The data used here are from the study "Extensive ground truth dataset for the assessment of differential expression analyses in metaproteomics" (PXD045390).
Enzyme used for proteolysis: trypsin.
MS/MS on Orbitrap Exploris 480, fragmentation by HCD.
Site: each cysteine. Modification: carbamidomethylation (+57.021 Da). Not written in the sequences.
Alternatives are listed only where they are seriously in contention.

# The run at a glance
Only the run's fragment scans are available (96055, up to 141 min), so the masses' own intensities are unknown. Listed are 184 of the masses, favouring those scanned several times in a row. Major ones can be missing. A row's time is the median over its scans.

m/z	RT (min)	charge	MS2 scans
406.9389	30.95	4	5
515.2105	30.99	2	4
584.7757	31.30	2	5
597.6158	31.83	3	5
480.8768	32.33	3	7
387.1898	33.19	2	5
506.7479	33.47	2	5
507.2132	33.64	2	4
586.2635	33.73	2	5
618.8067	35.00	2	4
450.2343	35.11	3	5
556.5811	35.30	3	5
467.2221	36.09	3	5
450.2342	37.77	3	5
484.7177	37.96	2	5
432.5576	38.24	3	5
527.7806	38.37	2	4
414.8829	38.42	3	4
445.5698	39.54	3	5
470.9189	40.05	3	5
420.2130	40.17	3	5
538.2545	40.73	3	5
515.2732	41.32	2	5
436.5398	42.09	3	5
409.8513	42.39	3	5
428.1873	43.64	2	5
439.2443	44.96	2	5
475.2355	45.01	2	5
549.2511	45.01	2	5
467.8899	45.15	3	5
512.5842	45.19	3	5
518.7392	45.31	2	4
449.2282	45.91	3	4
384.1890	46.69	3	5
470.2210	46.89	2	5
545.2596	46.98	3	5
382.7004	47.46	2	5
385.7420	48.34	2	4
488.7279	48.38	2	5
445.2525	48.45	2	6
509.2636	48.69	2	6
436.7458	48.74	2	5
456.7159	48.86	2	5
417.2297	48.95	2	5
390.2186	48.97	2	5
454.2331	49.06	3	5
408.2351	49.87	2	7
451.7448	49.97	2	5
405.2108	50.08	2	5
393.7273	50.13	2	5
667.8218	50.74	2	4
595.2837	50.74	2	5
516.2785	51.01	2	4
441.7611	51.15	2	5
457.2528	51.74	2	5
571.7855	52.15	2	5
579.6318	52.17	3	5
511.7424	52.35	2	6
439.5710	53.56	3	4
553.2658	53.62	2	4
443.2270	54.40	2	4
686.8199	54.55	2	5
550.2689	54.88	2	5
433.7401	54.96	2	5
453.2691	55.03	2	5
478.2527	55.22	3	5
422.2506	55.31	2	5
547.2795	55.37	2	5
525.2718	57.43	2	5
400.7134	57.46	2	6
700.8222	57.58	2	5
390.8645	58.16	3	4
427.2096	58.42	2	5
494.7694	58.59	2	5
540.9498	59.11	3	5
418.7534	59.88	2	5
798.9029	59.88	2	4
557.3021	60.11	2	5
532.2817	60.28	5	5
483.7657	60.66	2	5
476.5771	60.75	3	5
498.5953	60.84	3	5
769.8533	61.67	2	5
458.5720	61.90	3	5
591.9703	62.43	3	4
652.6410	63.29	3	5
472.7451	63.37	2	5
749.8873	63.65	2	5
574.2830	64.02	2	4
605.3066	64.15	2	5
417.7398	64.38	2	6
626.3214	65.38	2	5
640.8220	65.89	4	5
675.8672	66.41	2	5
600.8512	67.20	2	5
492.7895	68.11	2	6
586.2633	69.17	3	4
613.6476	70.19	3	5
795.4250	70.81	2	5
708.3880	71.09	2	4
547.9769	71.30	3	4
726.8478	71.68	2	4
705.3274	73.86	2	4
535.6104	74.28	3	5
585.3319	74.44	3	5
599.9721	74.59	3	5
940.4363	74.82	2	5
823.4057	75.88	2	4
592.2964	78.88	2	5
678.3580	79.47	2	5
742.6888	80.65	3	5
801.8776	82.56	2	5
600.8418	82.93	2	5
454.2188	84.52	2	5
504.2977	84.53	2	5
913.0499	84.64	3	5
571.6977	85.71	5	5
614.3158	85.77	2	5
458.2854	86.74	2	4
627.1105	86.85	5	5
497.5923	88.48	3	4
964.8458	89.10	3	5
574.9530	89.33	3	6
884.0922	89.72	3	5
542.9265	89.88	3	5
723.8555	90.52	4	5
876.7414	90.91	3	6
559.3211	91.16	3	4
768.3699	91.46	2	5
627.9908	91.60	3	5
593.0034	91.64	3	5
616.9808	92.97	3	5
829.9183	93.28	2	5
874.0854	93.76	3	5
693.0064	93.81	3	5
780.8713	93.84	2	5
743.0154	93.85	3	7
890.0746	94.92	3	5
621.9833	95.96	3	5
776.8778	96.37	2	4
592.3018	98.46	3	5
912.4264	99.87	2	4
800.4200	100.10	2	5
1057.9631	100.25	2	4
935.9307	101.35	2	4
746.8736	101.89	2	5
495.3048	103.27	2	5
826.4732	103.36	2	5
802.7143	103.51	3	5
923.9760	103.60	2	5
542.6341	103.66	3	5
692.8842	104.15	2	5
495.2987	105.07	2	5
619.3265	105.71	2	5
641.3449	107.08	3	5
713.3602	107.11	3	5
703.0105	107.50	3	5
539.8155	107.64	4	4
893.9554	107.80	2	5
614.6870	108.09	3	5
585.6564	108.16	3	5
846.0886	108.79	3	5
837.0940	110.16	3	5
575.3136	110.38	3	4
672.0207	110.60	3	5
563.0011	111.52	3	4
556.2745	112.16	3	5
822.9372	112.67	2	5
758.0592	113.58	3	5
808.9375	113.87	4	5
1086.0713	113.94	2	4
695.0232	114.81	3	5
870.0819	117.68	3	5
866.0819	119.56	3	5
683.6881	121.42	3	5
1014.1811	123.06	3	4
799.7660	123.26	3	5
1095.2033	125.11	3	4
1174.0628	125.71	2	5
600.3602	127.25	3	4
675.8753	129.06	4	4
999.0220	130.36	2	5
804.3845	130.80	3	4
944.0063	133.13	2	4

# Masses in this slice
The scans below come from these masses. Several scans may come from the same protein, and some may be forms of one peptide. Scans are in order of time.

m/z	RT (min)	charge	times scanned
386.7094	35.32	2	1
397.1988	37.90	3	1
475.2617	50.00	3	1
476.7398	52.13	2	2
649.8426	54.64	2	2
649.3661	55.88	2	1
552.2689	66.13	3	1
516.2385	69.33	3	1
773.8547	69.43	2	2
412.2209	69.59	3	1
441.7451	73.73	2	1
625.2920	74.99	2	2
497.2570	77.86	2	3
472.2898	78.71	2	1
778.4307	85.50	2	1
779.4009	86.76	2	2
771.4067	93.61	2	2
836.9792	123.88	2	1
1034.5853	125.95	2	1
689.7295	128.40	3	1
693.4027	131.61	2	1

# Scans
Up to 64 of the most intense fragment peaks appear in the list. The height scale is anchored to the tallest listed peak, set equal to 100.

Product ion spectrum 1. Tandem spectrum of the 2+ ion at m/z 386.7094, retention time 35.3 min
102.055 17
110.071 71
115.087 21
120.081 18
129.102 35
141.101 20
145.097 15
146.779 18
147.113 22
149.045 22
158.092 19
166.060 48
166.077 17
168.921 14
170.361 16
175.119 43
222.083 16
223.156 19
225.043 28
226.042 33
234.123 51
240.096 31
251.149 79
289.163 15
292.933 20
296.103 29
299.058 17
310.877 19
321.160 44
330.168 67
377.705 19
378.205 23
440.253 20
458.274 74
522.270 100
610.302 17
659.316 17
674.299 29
Annotated peaks: none
Rank 1: unknown

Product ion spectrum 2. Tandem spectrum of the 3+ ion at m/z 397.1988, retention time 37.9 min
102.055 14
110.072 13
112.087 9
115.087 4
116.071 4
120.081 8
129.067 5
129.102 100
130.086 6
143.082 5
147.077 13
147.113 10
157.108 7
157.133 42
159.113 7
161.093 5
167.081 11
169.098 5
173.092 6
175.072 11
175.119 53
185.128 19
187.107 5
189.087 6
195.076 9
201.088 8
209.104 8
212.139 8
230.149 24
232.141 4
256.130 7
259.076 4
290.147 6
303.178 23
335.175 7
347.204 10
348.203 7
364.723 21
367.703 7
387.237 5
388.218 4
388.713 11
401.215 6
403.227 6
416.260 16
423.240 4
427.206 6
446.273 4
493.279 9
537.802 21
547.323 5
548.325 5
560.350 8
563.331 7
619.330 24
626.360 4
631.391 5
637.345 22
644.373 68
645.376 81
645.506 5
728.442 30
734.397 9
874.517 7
Annotated peaks: none
Rank 1: unidentified

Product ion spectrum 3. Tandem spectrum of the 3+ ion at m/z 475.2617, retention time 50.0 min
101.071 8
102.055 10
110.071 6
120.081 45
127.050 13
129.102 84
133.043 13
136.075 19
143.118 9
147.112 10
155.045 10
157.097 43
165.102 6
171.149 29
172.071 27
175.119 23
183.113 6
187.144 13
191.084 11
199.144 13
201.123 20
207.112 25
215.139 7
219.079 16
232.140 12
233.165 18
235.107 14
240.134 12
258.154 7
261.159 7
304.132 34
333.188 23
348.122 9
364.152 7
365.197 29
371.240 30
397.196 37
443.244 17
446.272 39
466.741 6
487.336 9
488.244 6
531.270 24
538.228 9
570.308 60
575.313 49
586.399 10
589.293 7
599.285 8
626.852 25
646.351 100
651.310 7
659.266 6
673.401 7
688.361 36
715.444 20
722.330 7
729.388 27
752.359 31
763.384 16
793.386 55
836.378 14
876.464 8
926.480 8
Annotated peaks:
* 133.043 = immonium C(cam)
* 155.045 = b2-NH3
* 172.071 = b2
* 175.119 = y1
* 371.240 = y3
* 531.270 = y4
* 570.308 = y11²⁺
* 626.852 = y12²⁺
* 763.384 = b9-NH3
* 876.464 = b10-NH3
* 926.480 = y9
Rank 1: GNIGRPGAGLCPVR
Confidence: fairly high, 90%
Source protein: Molybdopterin-binding oxidoreductase (pRL120509, Q1M3V6, Rhizobium johnstonii)
Apparently also in the isolation window: GVM[Oxidation]AELTGR (2+, m/z 475.24): b2 157.097, y2 232.140, b3 304.132, y3 333.188, y4 446.272, y5 575.313, y6 646.351, y7 793.386

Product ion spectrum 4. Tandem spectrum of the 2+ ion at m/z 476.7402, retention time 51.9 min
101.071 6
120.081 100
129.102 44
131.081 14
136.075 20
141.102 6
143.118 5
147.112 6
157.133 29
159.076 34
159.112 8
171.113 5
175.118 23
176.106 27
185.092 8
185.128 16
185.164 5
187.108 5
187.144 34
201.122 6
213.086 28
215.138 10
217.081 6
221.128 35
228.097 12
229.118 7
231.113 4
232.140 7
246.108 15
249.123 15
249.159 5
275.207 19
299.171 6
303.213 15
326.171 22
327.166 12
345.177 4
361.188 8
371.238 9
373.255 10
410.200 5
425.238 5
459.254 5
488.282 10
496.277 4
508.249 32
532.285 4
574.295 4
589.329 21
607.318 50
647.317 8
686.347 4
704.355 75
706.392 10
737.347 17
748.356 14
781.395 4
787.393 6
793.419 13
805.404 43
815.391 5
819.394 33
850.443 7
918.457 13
Annotated peaks:
* 120.081 = immonium F
* 175.118 = y1
* 221.128 = a2
* 231.113 = b2-H2O
* 249.123 = b2
* 373.255 = y3
* 488.282 = y4
* 589.329 = y5
* 686.347 = y6-H2O
* 704.355 = y6
* 787.393 = y7-H2O
* 805.404 = y7
Rank 1: FTDTDVVR
Confidence: high, 99%
Source protein: PhoH-like protein (phoH, Q1MMB7, Rhizobium johnstonii)
Apparently also in the isolation window: TGSVVFEGR (2+, m/z 476.24): b2 159.076, y2 232.140, b3 246.108, b4 345.177, y4 508.249, y5 607.318, y6 706.392, y7 793.419, y8 850.443

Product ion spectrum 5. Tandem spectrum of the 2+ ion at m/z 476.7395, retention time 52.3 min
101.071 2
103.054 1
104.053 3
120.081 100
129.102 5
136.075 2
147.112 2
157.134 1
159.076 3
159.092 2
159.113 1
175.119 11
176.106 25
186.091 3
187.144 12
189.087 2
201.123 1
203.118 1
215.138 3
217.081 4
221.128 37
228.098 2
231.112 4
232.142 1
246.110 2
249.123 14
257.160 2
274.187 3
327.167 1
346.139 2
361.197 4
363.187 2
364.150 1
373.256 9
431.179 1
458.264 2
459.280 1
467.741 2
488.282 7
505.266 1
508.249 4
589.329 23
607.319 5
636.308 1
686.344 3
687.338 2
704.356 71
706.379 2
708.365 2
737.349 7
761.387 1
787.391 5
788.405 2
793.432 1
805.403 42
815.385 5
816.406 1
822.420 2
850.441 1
Same precursor as scan 4 and at about the same time. The peaks in common include that scan's b2, y1, y3, y4, y5, y6 and y7.
Annotated peaks:
* 120.081 = immonium F
* 175.119 = y1
* 189.087 = TD-CO internal
* 217.081 = TD internal
* 221.128 = a2
* 231.112 = b2-H2O
* 249.123 = b2
* 257.160 = y2-NH3
* 274.187 = y2
* 346.139 = b3-H2O
* 364.150 = b3
* 373.256 = y3
* 431.179 = DTDV internal
* 488.282 = y4
* 589.329 = y5
* 686.344 = y6-H2O
* 704.356 = y6
* 787.391 = y7-H2O
* 805.403 = y7
Rank 1: FTDTDVVR
Confidence: high, 99%
Source protein: PhoH-like protein (phoH, Q1MMB7, Rhizobium johnstonii)
Apparently also in the isolation window: TGSVVFEGR (2+, m/z 476.24): b2 159.076, y2 232.142, b3 246.110, y4 508.249, y5 607.319, y8 850.441

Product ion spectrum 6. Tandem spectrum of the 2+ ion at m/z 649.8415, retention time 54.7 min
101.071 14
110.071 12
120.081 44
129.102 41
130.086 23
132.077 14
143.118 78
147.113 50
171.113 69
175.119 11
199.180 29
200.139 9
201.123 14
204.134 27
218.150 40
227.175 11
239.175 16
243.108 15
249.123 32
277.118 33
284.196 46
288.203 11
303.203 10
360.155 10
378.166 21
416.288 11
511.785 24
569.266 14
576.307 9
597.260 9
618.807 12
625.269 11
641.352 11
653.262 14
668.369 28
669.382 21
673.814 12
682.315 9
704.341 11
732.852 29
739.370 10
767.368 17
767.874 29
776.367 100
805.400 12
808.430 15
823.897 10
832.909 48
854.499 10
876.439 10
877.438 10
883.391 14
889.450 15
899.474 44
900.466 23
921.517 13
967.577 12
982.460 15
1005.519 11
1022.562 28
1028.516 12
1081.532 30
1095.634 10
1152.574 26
Annotated peaks: none
Rank 1: no peptide assigned

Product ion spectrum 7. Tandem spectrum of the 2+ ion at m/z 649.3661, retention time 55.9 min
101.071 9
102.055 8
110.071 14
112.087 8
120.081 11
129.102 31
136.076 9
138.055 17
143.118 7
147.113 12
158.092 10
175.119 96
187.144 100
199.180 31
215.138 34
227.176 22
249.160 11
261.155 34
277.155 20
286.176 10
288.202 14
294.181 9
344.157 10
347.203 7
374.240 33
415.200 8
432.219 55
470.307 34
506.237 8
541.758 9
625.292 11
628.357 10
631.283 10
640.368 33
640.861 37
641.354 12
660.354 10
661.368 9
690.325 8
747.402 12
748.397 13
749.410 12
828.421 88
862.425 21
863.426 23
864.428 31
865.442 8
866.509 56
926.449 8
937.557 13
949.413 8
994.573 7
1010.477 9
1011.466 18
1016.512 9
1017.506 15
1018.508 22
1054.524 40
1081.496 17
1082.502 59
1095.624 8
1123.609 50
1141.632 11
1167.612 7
Annotated peaks:
* 102.055 = immonium E
* 112.087 = immonium R-NH3
* 158.092 = y1-NH3
* 175.119 = y1
* 199.180 = a2
* 227.176 = b2
* 344.157 = y3-NH3
* 432.219 = y4
* 470.307 = b4
* 828.421 = y8
* 866.509 = b8
* 937.557 = b9
* 994.573 = b10
* 1054.524 = y10-NH3
* 1123.609 = b11
* 1167.612 = y11-NH3
Rank 1: ILSRPAVEAGER
Confidence: high, 99%
Source protein: PhoH-like protein (phoH, Q1MMB7, Rhizobium johnstonii)

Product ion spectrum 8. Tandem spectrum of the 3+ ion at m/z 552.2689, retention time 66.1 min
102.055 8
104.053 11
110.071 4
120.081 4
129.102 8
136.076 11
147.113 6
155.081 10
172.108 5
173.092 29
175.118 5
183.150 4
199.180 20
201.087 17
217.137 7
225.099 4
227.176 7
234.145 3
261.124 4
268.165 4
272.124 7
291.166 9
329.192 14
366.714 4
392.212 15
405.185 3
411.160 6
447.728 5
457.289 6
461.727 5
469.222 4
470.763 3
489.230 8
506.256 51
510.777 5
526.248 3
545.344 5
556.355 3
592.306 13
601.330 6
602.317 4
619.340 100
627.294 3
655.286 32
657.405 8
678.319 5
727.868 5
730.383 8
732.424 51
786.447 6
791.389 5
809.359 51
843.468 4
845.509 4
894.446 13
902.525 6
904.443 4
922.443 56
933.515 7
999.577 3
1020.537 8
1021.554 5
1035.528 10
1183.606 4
Annotated peaks:
* 102.055 = immonium E
* 120.081 = immonium F
* 136.076 = immonium Y
* 173.092 = a2
* 175.118 = y1
* 201.087 = b2
* 329.192 = y3
* 457.289 = y4
* 510.777 = y9²⁺
* 556.355 = y5
* 592.306 = y10²⁺
* 657.405 = y6
* 727.868 = y13²⁺
* 786.447 = y7
* 933.515 = y8
* 1020.537 = y9
* 1183.606 = y10
Rank 1: AEDGVYSFETVKPGR
Confidence: fairly high, 90%
Source protein: Protocatechuate 3,4-dioxygenase alpha chain (pcaG, Q1M6V1, Rhizobium johnstonii)
Apparently also in the isolation window: MLSHGEPGLIINTGSK (3+, m/z 551.96): y1 147.113, y2 234.145, y3 291.166, y4 392.212, b4 469.222, y5 506.256, y6 619.340, b6 655.286, y7 732.424, b8 809.359, y8 845.509, y9 902.525, b9 922.443, y10 999.577, b10 1035.528

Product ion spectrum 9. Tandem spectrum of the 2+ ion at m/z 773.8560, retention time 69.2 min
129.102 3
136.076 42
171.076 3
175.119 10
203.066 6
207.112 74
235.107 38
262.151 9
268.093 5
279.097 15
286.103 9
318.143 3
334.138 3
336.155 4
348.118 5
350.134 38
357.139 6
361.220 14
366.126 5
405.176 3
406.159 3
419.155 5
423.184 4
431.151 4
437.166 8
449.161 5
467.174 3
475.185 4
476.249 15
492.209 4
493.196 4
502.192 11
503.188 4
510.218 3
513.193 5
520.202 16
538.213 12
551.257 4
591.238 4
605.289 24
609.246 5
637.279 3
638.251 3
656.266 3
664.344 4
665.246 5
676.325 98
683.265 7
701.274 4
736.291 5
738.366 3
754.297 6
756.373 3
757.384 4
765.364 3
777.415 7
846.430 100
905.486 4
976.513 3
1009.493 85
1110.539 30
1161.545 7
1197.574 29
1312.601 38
Annotated peaks:
* 136.076 = immonium Y
* 175.119 = y1
* 203.066 = DS internal
* 207.112 = a2
* 235.107 = b2
* 262.151 = y2
* 279.097 = YD internal
* 318.143 = TYA-H2O internal
* 336.155 = TYA internal
* 348.118 = YDS-H2O internal
* 350.134 = b3
* 361.220 = y3
* 366.126 = YDS internal
* 419.155 = b4-H2O
* 423.184 = STYA internal
* 437.166 = b4
* 467.174 = YDST internal
* 476.249 = y4
* 510.218 = a5
* 520.202 = b5-H2O
* 538.213 = b5
* 605.289 = y5
* 676.325 = y6
* 683.265 = b6-H2O
* 701.274 = b6
* 754.297 = b7-H2O
* 757.384 = y7-H2O
* 846.430 = y8
* 1009.493 = y9
* 1110.539 = y10
* 1197.574 = y11
* 1312.601 = y12
Rank 1: AYDSTYAVAEDVSR
Confidence: high, 99%
Source protein: PhoH-like protein (phoH, Q1MMB7, Rhizobium johnstonii)

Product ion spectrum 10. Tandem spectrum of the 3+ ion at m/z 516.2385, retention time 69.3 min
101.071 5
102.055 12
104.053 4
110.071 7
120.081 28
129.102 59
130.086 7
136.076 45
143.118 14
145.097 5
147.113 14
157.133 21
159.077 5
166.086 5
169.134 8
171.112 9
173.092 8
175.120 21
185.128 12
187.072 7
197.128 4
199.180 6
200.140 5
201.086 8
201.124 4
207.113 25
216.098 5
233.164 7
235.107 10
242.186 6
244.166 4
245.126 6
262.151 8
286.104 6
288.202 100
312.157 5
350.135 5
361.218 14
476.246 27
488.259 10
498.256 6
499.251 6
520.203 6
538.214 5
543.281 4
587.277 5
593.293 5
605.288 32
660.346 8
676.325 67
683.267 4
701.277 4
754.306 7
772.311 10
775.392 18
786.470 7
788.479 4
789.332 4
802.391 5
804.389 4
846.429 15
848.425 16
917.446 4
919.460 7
The same neutral mass as scan 9, in a different charge state and at about the same time. The peaks in common include that scan's b6, y1, y2, y3, y4, y5, y6 and y8.
Annotated peaks:
* 102.055 = immonium E
* 136.076 = immonium Y
* 143.118 = AV-CO internal
* 171.112 = AV internal
* 173.092 = AE-CO internal
* 175.120 = y1
* 201.086 = AE internal
* 207.113 = a2
* 235.107 = b2
* 245.126 = y2-NH3
* 262.151 = y2
* 350.135 = b3
* 361.218 = y3
* 476.246 = y4
* 520.203 = b5-H2O
* 538.214 = b5
* 587.277 = y5-H2O
* 605.288 = y5
* 676.325 = y6
* 683.267 = b6-H2O
* 701.277 = b6
* 754.306 = b7-H2O
* 772.311 = b7
* 775.392 = y7
* 846.429 = y8
Rank 1: AYDSTYAVAEDVSR
Confidence: high, 99%
Source protein: PhoH-like protein (phoH, Q1MMB7, Rhizobium johnstonii)

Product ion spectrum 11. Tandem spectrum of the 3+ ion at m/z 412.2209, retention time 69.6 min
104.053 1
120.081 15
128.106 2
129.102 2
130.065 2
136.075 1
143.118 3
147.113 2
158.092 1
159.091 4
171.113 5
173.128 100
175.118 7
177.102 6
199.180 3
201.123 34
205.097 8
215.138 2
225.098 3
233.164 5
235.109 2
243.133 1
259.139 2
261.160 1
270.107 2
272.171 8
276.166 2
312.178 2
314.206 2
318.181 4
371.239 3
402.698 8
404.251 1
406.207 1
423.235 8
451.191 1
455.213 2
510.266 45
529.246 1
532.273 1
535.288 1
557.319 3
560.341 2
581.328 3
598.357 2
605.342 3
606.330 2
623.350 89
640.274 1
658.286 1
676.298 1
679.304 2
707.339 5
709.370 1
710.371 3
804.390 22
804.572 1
Annotated peaks:
* 104.053 = immonium M
* 120.081 = immonium F
* 129.102 = y1-H2O
* 143.118 = a2
* 147.113 = y1
* 171.113 = b2
* 318.181 = b3
* 402.698 = y7²⁺
* 404.251 = y3
* 535.288 = y4
* 707.339 = y6
* 804.390 = y7
Rank 1: LGFLPGDMKEK
Confidence: high, 99%
Source protein: PhoH-like protein (phoH, Q1MMB7, Rhizobium johnstonii)
Apparently also in the isolation window: SHPELDWVPR (3+, m/z 412.54): y1 175.118, b2 225.098, y2 272.171, y3 371.239, b4 451.191, y4 557.319, b6 679.304

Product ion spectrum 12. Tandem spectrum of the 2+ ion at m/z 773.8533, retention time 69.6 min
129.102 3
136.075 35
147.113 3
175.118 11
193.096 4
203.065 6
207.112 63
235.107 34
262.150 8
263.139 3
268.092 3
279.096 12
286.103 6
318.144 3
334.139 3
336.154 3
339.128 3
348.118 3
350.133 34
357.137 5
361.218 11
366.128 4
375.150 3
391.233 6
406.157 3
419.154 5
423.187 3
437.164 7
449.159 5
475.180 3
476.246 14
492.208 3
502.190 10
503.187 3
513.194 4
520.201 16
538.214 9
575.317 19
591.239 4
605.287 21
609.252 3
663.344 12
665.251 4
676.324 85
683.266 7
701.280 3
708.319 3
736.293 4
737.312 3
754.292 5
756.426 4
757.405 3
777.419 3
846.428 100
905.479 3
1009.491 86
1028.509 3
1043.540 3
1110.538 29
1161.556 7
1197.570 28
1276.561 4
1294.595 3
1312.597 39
Same neutral mass as scan 10, at another charge and at about the same time. The peaks in common include scan 10's b6, y1, y2, y3, y4, y5, y6 and y8.
Annotated peaks:
* 136.075 = immonium Y
* 175.118 = y1
* 203.065 = DS internal
* 207.112 = a2
* 235.107 = b2
* 262.150 = y2
* 279.096 = YD internal
* 318.144 = TYA-H2O internal
* 336.154 = TYA internal
* 348.118 = YDS-H2O internal
* 350.133 = b3
* 361.218 = y3
* 366.128 = YDS internal
* 419.154 = b4-H2O
* 423.187 = STYA internal
* 437.164 = b4
* 476.246 = y4
* 520.201 = b5-H2O
* 538.214 = b5
* 605.287 = y5
* 676.324 = y6
* 683.266 = b6-H2O
* 701.280 = b6
* 846.428 = y8
* 1009.491 = y9
* 1110.538 = y10
* 1197.570 = y11
* 1294.595 = y12-H2O
* 1312.597 = y12
Rank 1: AYDSTYAVAEDVSR
Confidence: high, 99%
Source protein: PhoH-like protein (phoH, Q1MMB7, Rhizobium johnstonii)

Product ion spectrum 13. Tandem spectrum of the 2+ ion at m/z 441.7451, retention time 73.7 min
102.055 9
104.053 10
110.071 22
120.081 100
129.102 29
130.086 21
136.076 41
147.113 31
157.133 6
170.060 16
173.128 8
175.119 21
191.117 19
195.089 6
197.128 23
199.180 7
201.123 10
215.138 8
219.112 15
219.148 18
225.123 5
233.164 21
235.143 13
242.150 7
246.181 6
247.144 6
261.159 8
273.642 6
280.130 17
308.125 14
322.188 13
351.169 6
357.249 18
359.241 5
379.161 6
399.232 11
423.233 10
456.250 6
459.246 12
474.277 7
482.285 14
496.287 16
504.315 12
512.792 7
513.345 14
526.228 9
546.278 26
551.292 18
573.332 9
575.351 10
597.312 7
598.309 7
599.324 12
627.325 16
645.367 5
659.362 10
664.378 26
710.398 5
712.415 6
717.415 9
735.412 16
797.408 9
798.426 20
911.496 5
Annotated peaks:
* 120.081 = immonium F
* 175.119 = y1
* 191.117 = a2
* 219.112 = b2
* 322.188 = y2
* 423.233 = y3
* 551.292 = y4
* 664.378 = y5
* 735.412 = y6
Rank 1: FALQTFR
Confidence: fairly high, 95%
Source protein: Molybdopterin-binding oxidoreductase (pRL120509, Q1M3V6, Rhizobium johnstonii)
Apparently also in the isolation window: LREPMILGHEIAGTVK (4+, m/z 441.75): y1 147.113, y2 246.181, b3 399.232, b4 496.287, b5 627.325, y7 717.415, y9 911.496

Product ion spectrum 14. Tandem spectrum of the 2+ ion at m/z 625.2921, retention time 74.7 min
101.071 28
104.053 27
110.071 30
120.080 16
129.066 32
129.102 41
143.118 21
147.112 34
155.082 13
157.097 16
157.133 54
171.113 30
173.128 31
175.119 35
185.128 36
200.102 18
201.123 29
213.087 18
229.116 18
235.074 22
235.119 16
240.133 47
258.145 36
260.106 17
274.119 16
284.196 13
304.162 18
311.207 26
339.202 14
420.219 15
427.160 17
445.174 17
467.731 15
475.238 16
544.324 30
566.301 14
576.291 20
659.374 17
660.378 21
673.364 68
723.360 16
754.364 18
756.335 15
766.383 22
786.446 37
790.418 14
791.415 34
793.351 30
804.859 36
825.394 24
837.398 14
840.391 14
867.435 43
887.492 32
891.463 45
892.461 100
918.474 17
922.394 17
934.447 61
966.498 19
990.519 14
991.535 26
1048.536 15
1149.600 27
Annotated peaks:
* 101.071 = a2
* 120.080 = immonium F
* 129.066 = b2
* 175.119 = y1
* 200.102 = b3
* 467.731 = y8²⁺
* 475.238 = y4
* 576.291 = y5
* 723.360 = y6
* 756.335 = b8-H2O
* 837.398 = y7
* 934.447 = y8
Rank 1: GAADPNFTGWGR as its M+1 isotope
Confidence: high, 99%
Source protein: Protocatechuate 3,4-dioxygenase alpha chain (pcaG, Q1M6V1, Rhizobium johnstonii)

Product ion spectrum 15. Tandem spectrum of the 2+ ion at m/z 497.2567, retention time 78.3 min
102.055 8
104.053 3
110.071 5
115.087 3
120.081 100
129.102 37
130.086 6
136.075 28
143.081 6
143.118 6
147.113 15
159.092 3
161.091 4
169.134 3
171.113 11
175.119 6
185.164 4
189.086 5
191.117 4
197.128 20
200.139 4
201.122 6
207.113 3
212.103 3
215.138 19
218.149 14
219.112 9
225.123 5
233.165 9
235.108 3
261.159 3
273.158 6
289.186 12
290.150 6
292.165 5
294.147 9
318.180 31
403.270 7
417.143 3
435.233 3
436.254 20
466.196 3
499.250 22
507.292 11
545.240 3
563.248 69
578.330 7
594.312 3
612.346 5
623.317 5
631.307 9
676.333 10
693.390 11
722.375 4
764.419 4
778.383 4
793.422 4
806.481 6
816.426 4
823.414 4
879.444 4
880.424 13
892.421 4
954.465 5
Compared with scan 11, the neutral mass is about 241.14 Da lighter. Recurring here: scan 11's b2, b3 and y1. Shifted by that mass: that scan's y4 to 294.147 (y2 here), y6 to 466.196 (y4 here), y7 to 563.248 (y5 here).
Annotated peaks:
* 104.053 = immonium M
* 120.081 = immonium F
* 129.102 = y1-H2O
* 130.086 = y1-NH3
* 143.118 = a2
* 147.113 = y1
* 171.113 = b2
* 233.165 = FL-CO internal
* 261.159 = FL internal
* 294.147 = y2
* 318.180 = b3
* 417.143 = PGDM[Oxidation] internal
* 466.196 = y4
* 499.250 = y5-CH4SO
* 545.240 = y5-H2O
* 563.248 = y5
* 676.333 = y6
* 816.426 = y8-CH4SO
* 880.424 = y8
Rank 1: LGFLPGDM[Oxidation]K
Confidence: high, 99%
Source protein: PhoH-like protein (phoH, Q1MMB7, Rhizobium johnstonii)

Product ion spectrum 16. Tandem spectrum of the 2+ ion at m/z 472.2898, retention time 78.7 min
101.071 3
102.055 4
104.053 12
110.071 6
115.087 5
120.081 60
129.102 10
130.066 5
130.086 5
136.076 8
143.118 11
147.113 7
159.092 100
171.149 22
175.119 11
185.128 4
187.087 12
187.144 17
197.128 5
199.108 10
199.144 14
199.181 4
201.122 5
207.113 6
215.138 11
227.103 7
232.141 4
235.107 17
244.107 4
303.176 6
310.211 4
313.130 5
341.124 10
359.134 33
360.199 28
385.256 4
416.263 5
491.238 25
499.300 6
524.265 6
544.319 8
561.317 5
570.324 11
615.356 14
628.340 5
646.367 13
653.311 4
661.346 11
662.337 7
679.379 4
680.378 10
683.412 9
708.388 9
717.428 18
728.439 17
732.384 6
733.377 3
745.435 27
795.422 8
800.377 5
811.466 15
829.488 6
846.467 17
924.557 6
Annotated peaks:
* 120.081 = immonium F
* 171.149 = a2
* 175.119 = y1
* 199.144 = b2
* 385.256 = y3
* 499.300 = y4
* 646.367 = y5
* 745.435 = y6
Rank 1: VVVFNPIR
Confidence: fairly high, 90%
Other candidates: LTLAQALGR as its M+1 isotope [very low, 5%]
Source protein: Molybdopterin-binding oxidoreductase (pRL120509, Q1M3V6, Rhizobium johnstonii)
Apparently also in the isolation window: KGEVVGIAGLMGAGR (3+, m/z 472.26): y2 232.141, y3 303.176, y4 360.199, y5 491.238, b6 570.324, y7 661.346, b7 683.412, y8 732.384, b9 811.466, b10 924.557

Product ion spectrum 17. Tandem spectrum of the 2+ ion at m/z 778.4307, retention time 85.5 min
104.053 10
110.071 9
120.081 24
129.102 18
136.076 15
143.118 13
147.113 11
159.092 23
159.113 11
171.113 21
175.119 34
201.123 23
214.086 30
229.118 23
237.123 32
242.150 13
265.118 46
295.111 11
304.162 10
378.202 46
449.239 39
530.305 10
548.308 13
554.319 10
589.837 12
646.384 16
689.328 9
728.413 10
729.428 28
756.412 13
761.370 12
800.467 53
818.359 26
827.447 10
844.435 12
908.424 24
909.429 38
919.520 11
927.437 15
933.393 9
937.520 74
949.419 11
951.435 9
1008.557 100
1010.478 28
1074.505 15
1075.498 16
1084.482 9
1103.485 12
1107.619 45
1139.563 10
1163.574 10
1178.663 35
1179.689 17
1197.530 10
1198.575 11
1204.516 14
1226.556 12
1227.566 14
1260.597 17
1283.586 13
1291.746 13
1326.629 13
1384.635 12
Annotated peaks:
* 110.071 = immonium H
* 136.076 = immonium Y
* 143.118 = AV-CO internal
* 171.113 = AV internal
* 175.119 = y1
* 237.123 = a2
* 242.150 = QL internal
* 265.118 = b2
* 304.162 = y2
* 378.202 = b3
* 449.239 = b4
* 530.305 = b5-H2O
* 548.308 = b5
* 554.319 = y10²⁺
* 589.837 = y11²⁺
* 646.384 = y12²⁺
* 728.413 = a7
* 729.428 = y6
* 756.412 = b7
* 800.467 = y7
* 827.447 = b8
* 919.520 = y8-H2O
* 937.520 = y8
* 1008.557 = y9
* 1107.619 = y10
* 1178.663 = y11
* 1291.746 = y12
Rank 1: TYLAVAHAAQLLER
Confidence: high, 99%
Source protein: PhoH-like protein (phoH, Q1MMB7, Rhizobium johnstonii)

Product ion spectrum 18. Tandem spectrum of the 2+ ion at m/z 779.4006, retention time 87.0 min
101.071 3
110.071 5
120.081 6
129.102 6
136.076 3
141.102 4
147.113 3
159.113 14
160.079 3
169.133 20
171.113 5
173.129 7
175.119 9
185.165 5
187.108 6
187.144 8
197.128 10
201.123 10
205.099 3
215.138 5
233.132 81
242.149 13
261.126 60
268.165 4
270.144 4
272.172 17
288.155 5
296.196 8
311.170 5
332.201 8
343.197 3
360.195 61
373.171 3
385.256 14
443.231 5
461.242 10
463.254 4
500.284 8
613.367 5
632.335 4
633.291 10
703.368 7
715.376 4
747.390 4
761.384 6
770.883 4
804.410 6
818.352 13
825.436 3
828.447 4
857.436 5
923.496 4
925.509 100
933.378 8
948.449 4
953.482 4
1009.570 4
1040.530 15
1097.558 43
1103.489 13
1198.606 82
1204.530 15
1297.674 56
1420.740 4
Annotated peaks:
* 101.071 = immonium Q
* 173.129 = VT-CO internal
* 175.119 = y1
* 197.128 = b2-CH4SO
* 201.123 = VT internal
* 233.132 = a2
* 242.149 = QI internal
* 261.126 = b2
* 272.172 = y2
* 296.196 = b3-CH4SO
* 332.201 = a3
* 360.195 = b3
* 373.171 = VTGD internal
* 385.256 = y3
* 443.231 = b4-H2O
* 461.242 = b4
* 463.254 = y8²⁺
* 500.284 = y4
* 613.367 = y5
* 633.291 = b6
* 770.883 = precursor-NH3²⁺
* 925.509 = y8
* 1040.530 = y9
* 1097.558 = y10
* 1198.606 = y11
* 1297.674 = y12
Rank 1: M[Oxidation]IVTGDPSQIDLPR
Confidence: high, 99%
Source protein: PhoH-like protein (phoH, Q1MMB7, Rhizobium johnstonii)

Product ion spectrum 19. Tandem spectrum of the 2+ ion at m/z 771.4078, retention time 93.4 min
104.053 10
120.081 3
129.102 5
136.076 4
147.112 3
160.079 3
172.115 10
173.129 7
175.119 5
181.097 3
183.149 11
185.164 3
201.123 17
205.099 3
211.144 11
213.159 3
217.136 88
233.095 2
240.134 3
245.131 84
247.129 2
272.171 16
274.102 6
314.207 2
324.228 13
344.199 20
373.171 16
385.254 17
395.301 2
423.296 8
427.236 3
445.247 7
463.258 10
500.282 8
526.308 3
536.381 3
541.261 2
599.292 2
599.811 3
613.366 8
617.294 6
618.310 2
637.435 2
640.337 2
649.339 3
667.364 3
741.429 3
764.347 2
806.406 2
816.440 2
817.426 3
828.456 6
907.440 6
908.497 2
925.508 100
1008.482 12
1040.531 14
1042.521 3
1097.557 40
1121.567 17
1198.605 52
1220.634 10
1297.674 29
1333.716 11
Against scan 18, the neutral mass is about 15.99 Da lighter. The peaks in common include that scan's y4, y5, y8, y8²⁺, y9, y10, y11 and y12. Moved by the same mass: scan 18's b4 to 445.247, b6 to 617.294.
Annotated peaks:
* 104.053 = immonium M
* 173.129 = VT-CO internal
* 175.119 = y1
* 183.149 = LP-CO internal
* 185.164 = IV-CO internal
* 201.123 = VT internal
* 211.144 = LP internal
* 213.159 = IV internal
* 217.136 = a2
* 245.131 = b2
* 272.171 = y2
* 274.102 = TGD internal
* 314.207 = IVT internal
* 344.199 = b3
* 373.171 = VTGD internal
* 385.254 = y3
* 427.236 = b4-H2O
* 445.247 = b4
* 463.258 = y8²⁺
* 500.282 = y4
* 541.261 = PSQID internal
* 599.811 = y11²⁺
* 613.366 = y5
* 617.294 = b6
* 640.337 = y12-H2O²⁺
* 649.339 = y12²⁺
* 741.429 = y6
* 828.456 = y7
* 925.508 = y8
* 1040.531 = y9
* 1042.521 = b10
* 1097.557 = y10
* 1198.605 = y11
* 1297.674 = y12
Rank 1: MIVTGDPSQIDLPR
Confidence: high, 99%
Source protein: PhoH-like protein (phoH, Q1MMB7, Rhizobium johnstonii)

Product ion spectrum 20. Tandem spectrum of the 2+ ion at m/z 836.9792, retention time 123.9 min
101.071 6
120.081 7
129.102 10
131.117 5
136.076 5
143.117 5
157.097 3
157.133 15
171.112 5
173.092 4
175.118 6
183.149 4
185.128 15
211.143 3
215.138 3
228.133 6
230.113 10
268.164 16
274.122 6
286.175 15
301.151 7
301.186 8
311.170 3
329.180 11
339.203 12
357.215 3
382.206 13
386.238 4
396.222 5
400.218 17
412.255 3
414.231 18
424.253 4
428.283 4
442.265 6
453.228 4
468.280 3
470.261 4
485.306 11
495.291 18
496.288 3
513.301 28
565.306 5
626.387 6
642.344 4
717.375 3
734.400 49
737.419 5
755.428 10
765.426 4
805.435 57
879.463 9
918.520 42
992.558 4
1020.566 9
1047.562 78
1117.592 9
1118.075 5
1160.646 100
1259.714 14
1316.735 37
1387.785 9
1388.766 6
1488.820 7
Annotated peaks:
* 120.081 = immonium F
* 129.102 = GV-CO internal
* 157.097 = GV internal
* 157.133 = a2
* 173.092 = TA internal
* 175.118 = y1
* 183.149 = PL-CO internal
* 185.128 = b2
* 211.143 = PL internal
* 215.138 = IT internal
* 228.133 = AGV internal
* 230.113 = TAG internal
* 268.164 = b3-H2O
* 286.175 = b3
* 329.180 = TAGV internal
* 339.203 = b4-H2O
* 357.215 = b4
* 386.238 = a5
* 396.222 = b5-H2O
* 414.231 = b5
* 453.228 = y3
* 485.306 = a6
* 495.291 = b6-H2O
* 513.301 = b6
* 626.387 = b7
* 717.375 = y6-NH3
* 734.400 = y6
* 737.419 = b8-H2O
* 755.428 = b8
* 805.435 = y7
* 918.520 = y8
* 1047.562 = y9
* 1160.646 = y10
* 1259.714 = y11
* 1316.735 = y12
* 1488.820 = y14
Rank 1: AITAGVIEIAPLAFMR
Confidence: high, 99%
Source protein: PhoH-like protein (phoH, Q1MMB7, Rhizobium johnstonii)

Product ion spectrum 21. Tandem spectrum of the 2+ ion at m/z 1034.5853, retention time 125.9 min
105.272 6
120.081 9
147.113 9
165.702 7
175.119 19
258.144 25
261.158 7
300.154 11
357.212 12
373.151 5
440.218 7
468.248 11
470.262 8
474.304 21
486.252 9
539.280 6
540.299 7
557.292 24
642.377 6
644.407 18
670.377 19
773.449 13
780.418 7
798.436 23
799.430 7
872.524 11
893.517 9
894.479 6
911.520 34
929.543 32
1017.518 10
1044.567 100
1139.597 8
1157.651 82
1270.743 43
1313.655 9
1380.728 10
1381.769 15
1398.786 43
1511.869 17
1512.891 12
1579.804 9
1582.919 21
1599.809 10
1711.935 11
Annotated peaks:
* 175.119 = y1
* 258.144 = b3
* 300.154 = VEA internal
* 357.212 = b4
* 468.248 = b5-H2O
* 470.262 = QLLN[Deamidated] internal
* 474.304 = y4
* 486.252 = b5
* 539.280 = b6-H2O
* 557.292 = b6
* 642.377 = a7
* 644.407 = y6
* 670.377 = b7
* 773.449 = y7
* 780.418 = b8-H2O
* 798.436 = b8
* 872.524 = y8
* 893.517 = b9-H2O
* 894.479 = b9-NH3
* 911.520 = b9
* 929.543 = y9
* 1044.567 = y10
* 1157.651 = y11
* 1270.743 = y12
* 1381.769 = y13-NH3
* 1398.786 = y13
* 1511.869 = y14
* 1582.919 = y15
* 1711.935 = y16
Rank 1: SGLVEALQLLN[Deamidated]GVEGISIVR
Confidence: high, 99%
Source protein: PhoH-like protein (phoH, Q1MMB7, Rhizobium johnstonii)

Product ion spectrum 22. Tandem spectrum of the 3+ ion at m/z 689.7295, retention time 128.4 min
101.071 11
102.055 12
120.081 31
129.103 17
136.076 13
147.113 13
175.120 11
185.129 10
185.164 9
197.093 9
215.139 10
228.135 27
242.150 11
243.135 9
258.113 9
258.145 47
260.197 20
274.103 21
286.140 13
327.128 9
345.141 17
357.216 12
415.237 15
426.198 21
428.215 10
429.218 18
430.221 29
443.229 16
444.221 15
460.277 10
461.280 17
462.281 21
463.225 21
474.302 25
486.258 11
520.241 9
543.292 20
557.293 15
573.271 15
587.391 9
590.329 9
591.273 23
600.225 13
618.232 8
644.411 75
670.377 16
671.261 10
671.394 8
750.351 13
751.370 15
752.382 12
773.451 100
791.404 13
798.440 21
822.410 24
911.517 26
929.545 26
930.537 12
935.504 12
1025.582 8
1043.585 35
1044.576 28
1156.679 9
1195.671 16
Against scan 21, this peptide measures about 0.99 Da lighter. Recurring here: scan 21's b7, b8, b9, y1, y4, y6, y7 and y9. Shifted by that mass: scan 21's y10 to 1043.585, y11 to 1156.679.
Annotated peaks:
* 101.071 = immonium Q
* 102.055 = immonium E
* 175.120 = y1
* 258.145 = b3
* 286.140 = GVE internal
* 357.216 = b4
* 474.302 = y4
* 486.258 = b5
* 557.293 = b6
* 587.391 = y5
* 644.411 = y6
* 670.377 = b7
* 773.451 = y7
* 798.440 = b8
* 911.517 = b9
* 929.545 = y9
* 1025.582 = y10-H2O
* 1043.585 = y10
* 1156.679 = y11
* 1195.671 = b12
Rank 1: SGLVEALQLLNGVEGISIVR
Confidence: high, 99%
Source protein: PhoH-like protein (phoH, Q1MMB7, Rhizobium johnstonii)

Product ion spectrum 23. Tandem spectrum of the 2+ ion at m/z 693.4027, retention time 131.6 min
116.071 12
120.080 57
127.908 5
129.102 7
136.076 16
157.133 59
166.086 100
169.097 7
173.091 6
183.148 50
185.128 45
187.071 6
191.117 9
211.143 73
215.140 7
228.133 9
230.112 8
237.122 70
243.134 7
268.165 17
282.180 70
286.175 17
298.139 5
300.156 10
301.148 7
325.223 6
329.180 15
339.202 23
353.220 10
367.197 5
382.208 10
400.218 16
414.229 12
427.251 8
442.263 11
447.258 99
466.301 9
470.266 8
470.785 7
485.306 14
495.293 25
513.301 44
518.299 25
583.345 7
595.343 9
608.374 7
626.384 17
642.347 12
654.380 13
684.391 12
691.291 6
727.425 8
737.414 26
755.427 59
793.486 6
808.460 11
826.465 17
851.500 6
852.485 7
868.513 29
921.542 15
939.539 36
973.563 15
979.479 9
Against scan 20, the neutral mass is about 287.15 Da lighter. The peaks in common include that scan's b2, b3, b5, b6, b7 and b8. Shifted by that mass: scan 20's y6 to 447.258 (y4 here).
Annotated peaks:
* 120.080 = immonium F
* 157.133 = a2
* 166.086 = y1
* 169.097 = AP internal
* 173.091 = TA internal
* 183.148 = PL-CO internal
* 185.128 = b2
* 211.143 = PL internal
* 215.140 = IT internal
* 228.133 = AGV internal
* 230.112 = TAG internal
* 237.122 = y2
* 243.134 = IE internal
* 268.165 = b3-H2O
* 282.180 = IAP internal
* 286.175 = b3
* 329.180 = TAGV internal
* 339.202 = b4-H2O
* 353.220 = APLA internal
* 414.229 = b5
* 427.251 = IEIA internal
* 447.258 = y4
* 485.306 = a6
* 495.293 = b6-H2O
* 513.301 = b6
* 518.299 = y5
* 608.374 = b7-H2O
* 626.384 = b7
* 684.391 = precursor-H2O²⁺
* 737.414 = b8-H2O
* 755.427 = b8
* 868.513 = b9
* 921.542 = b10-H2O
* 939.539 = b10
Rank 1: AITAGVIEIAPLAF
Confidence: high, 99%
Source protein: PhoH-like protein (phoH, Q1MMB7, Rhizobium johnstonii)

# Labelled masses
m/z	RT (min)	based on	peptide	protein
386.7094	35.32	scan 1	not assigned	-
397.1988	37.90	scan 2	not assigned	-
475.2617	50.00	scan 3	GNIGRPGAGLCPVR	Molybdopterin-binding oxidoreductase (Q1M3V6)
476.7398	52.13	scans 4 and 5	FTDTDVVR	phoH
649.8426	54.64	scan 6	not assigned	-
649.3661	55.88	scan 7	ILSRPAVEAGER	phoH
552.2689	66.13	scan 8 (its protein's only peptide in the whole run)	AEDGVYSFETVKPGR	pcaG (rests on one peptide)
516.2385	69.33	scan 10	AYDSTYAVAEDVSR	phoH
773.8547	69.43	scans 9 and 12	AYDSTYAVAEDVSR	phoH
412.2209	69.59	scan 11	LGFLPGDMKEK	phoH
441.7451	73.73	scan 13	FALQTFR	Molybdopterin-binding oxidoreductase (Q1M3V6)
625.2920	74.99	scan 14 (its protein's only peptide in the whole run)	GAADPNFTGWGR as its M+1 isotope	pcaG (rests on one peptide)
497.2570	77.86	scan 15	LGFLPGDM[Oxidation]K	phoH
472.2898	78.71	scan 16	VVVFNPIR	Molybdopterin-binding oxidoreductase (Q1M3V6)
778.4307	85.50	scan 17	TYLAVAHAAQLLER	phoH
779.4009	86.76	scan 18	M[Oxidation]IVTGDPSQIDLPR	phoH
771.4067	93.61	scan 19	MIVTGDPSQIDLPR	phoH
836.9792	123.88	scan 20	AITAGVIEIAPLAFMR	phoH
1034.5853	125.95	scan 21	SGLVEALQLLN[Deamidated]GVEGISIVR	phoH
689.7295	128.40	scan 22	SGLVEALQLLNGVEGISIVR	phoH
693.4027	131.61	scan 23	AITAGVIEIAPLAF	phoH

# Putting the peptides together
- Scans 3, 13 and 16: 3 peptides of Molybdopterin-binding oxidoreductase (pRL120509, Q1M3V6, Rhizobium johnstonii). These scans cover residues 241-248, 391-404 and 647-653 of its 764 residues.
- Scans 4, 5, 7, 9, 10, 11, 12, 15, 17, 18, 19, 20, 21, 22 and 23: 10 peptides of PhoH-like protein (phoH, Q1MMB7, Rhizobium johnstonii). These scans cover residues 164-177, 184-206, 230-245, 280-293, 297-324 and 334-347 of its 349 residues.
- Scans 8 and 14: 2 peptides of Protocatechuate 3,4-dioxygenase alpha chain (pcaG, Q1M6V1, Rhizobium johnstonii). These scans cover residues 90-101 and 106-120 of its 203 residues.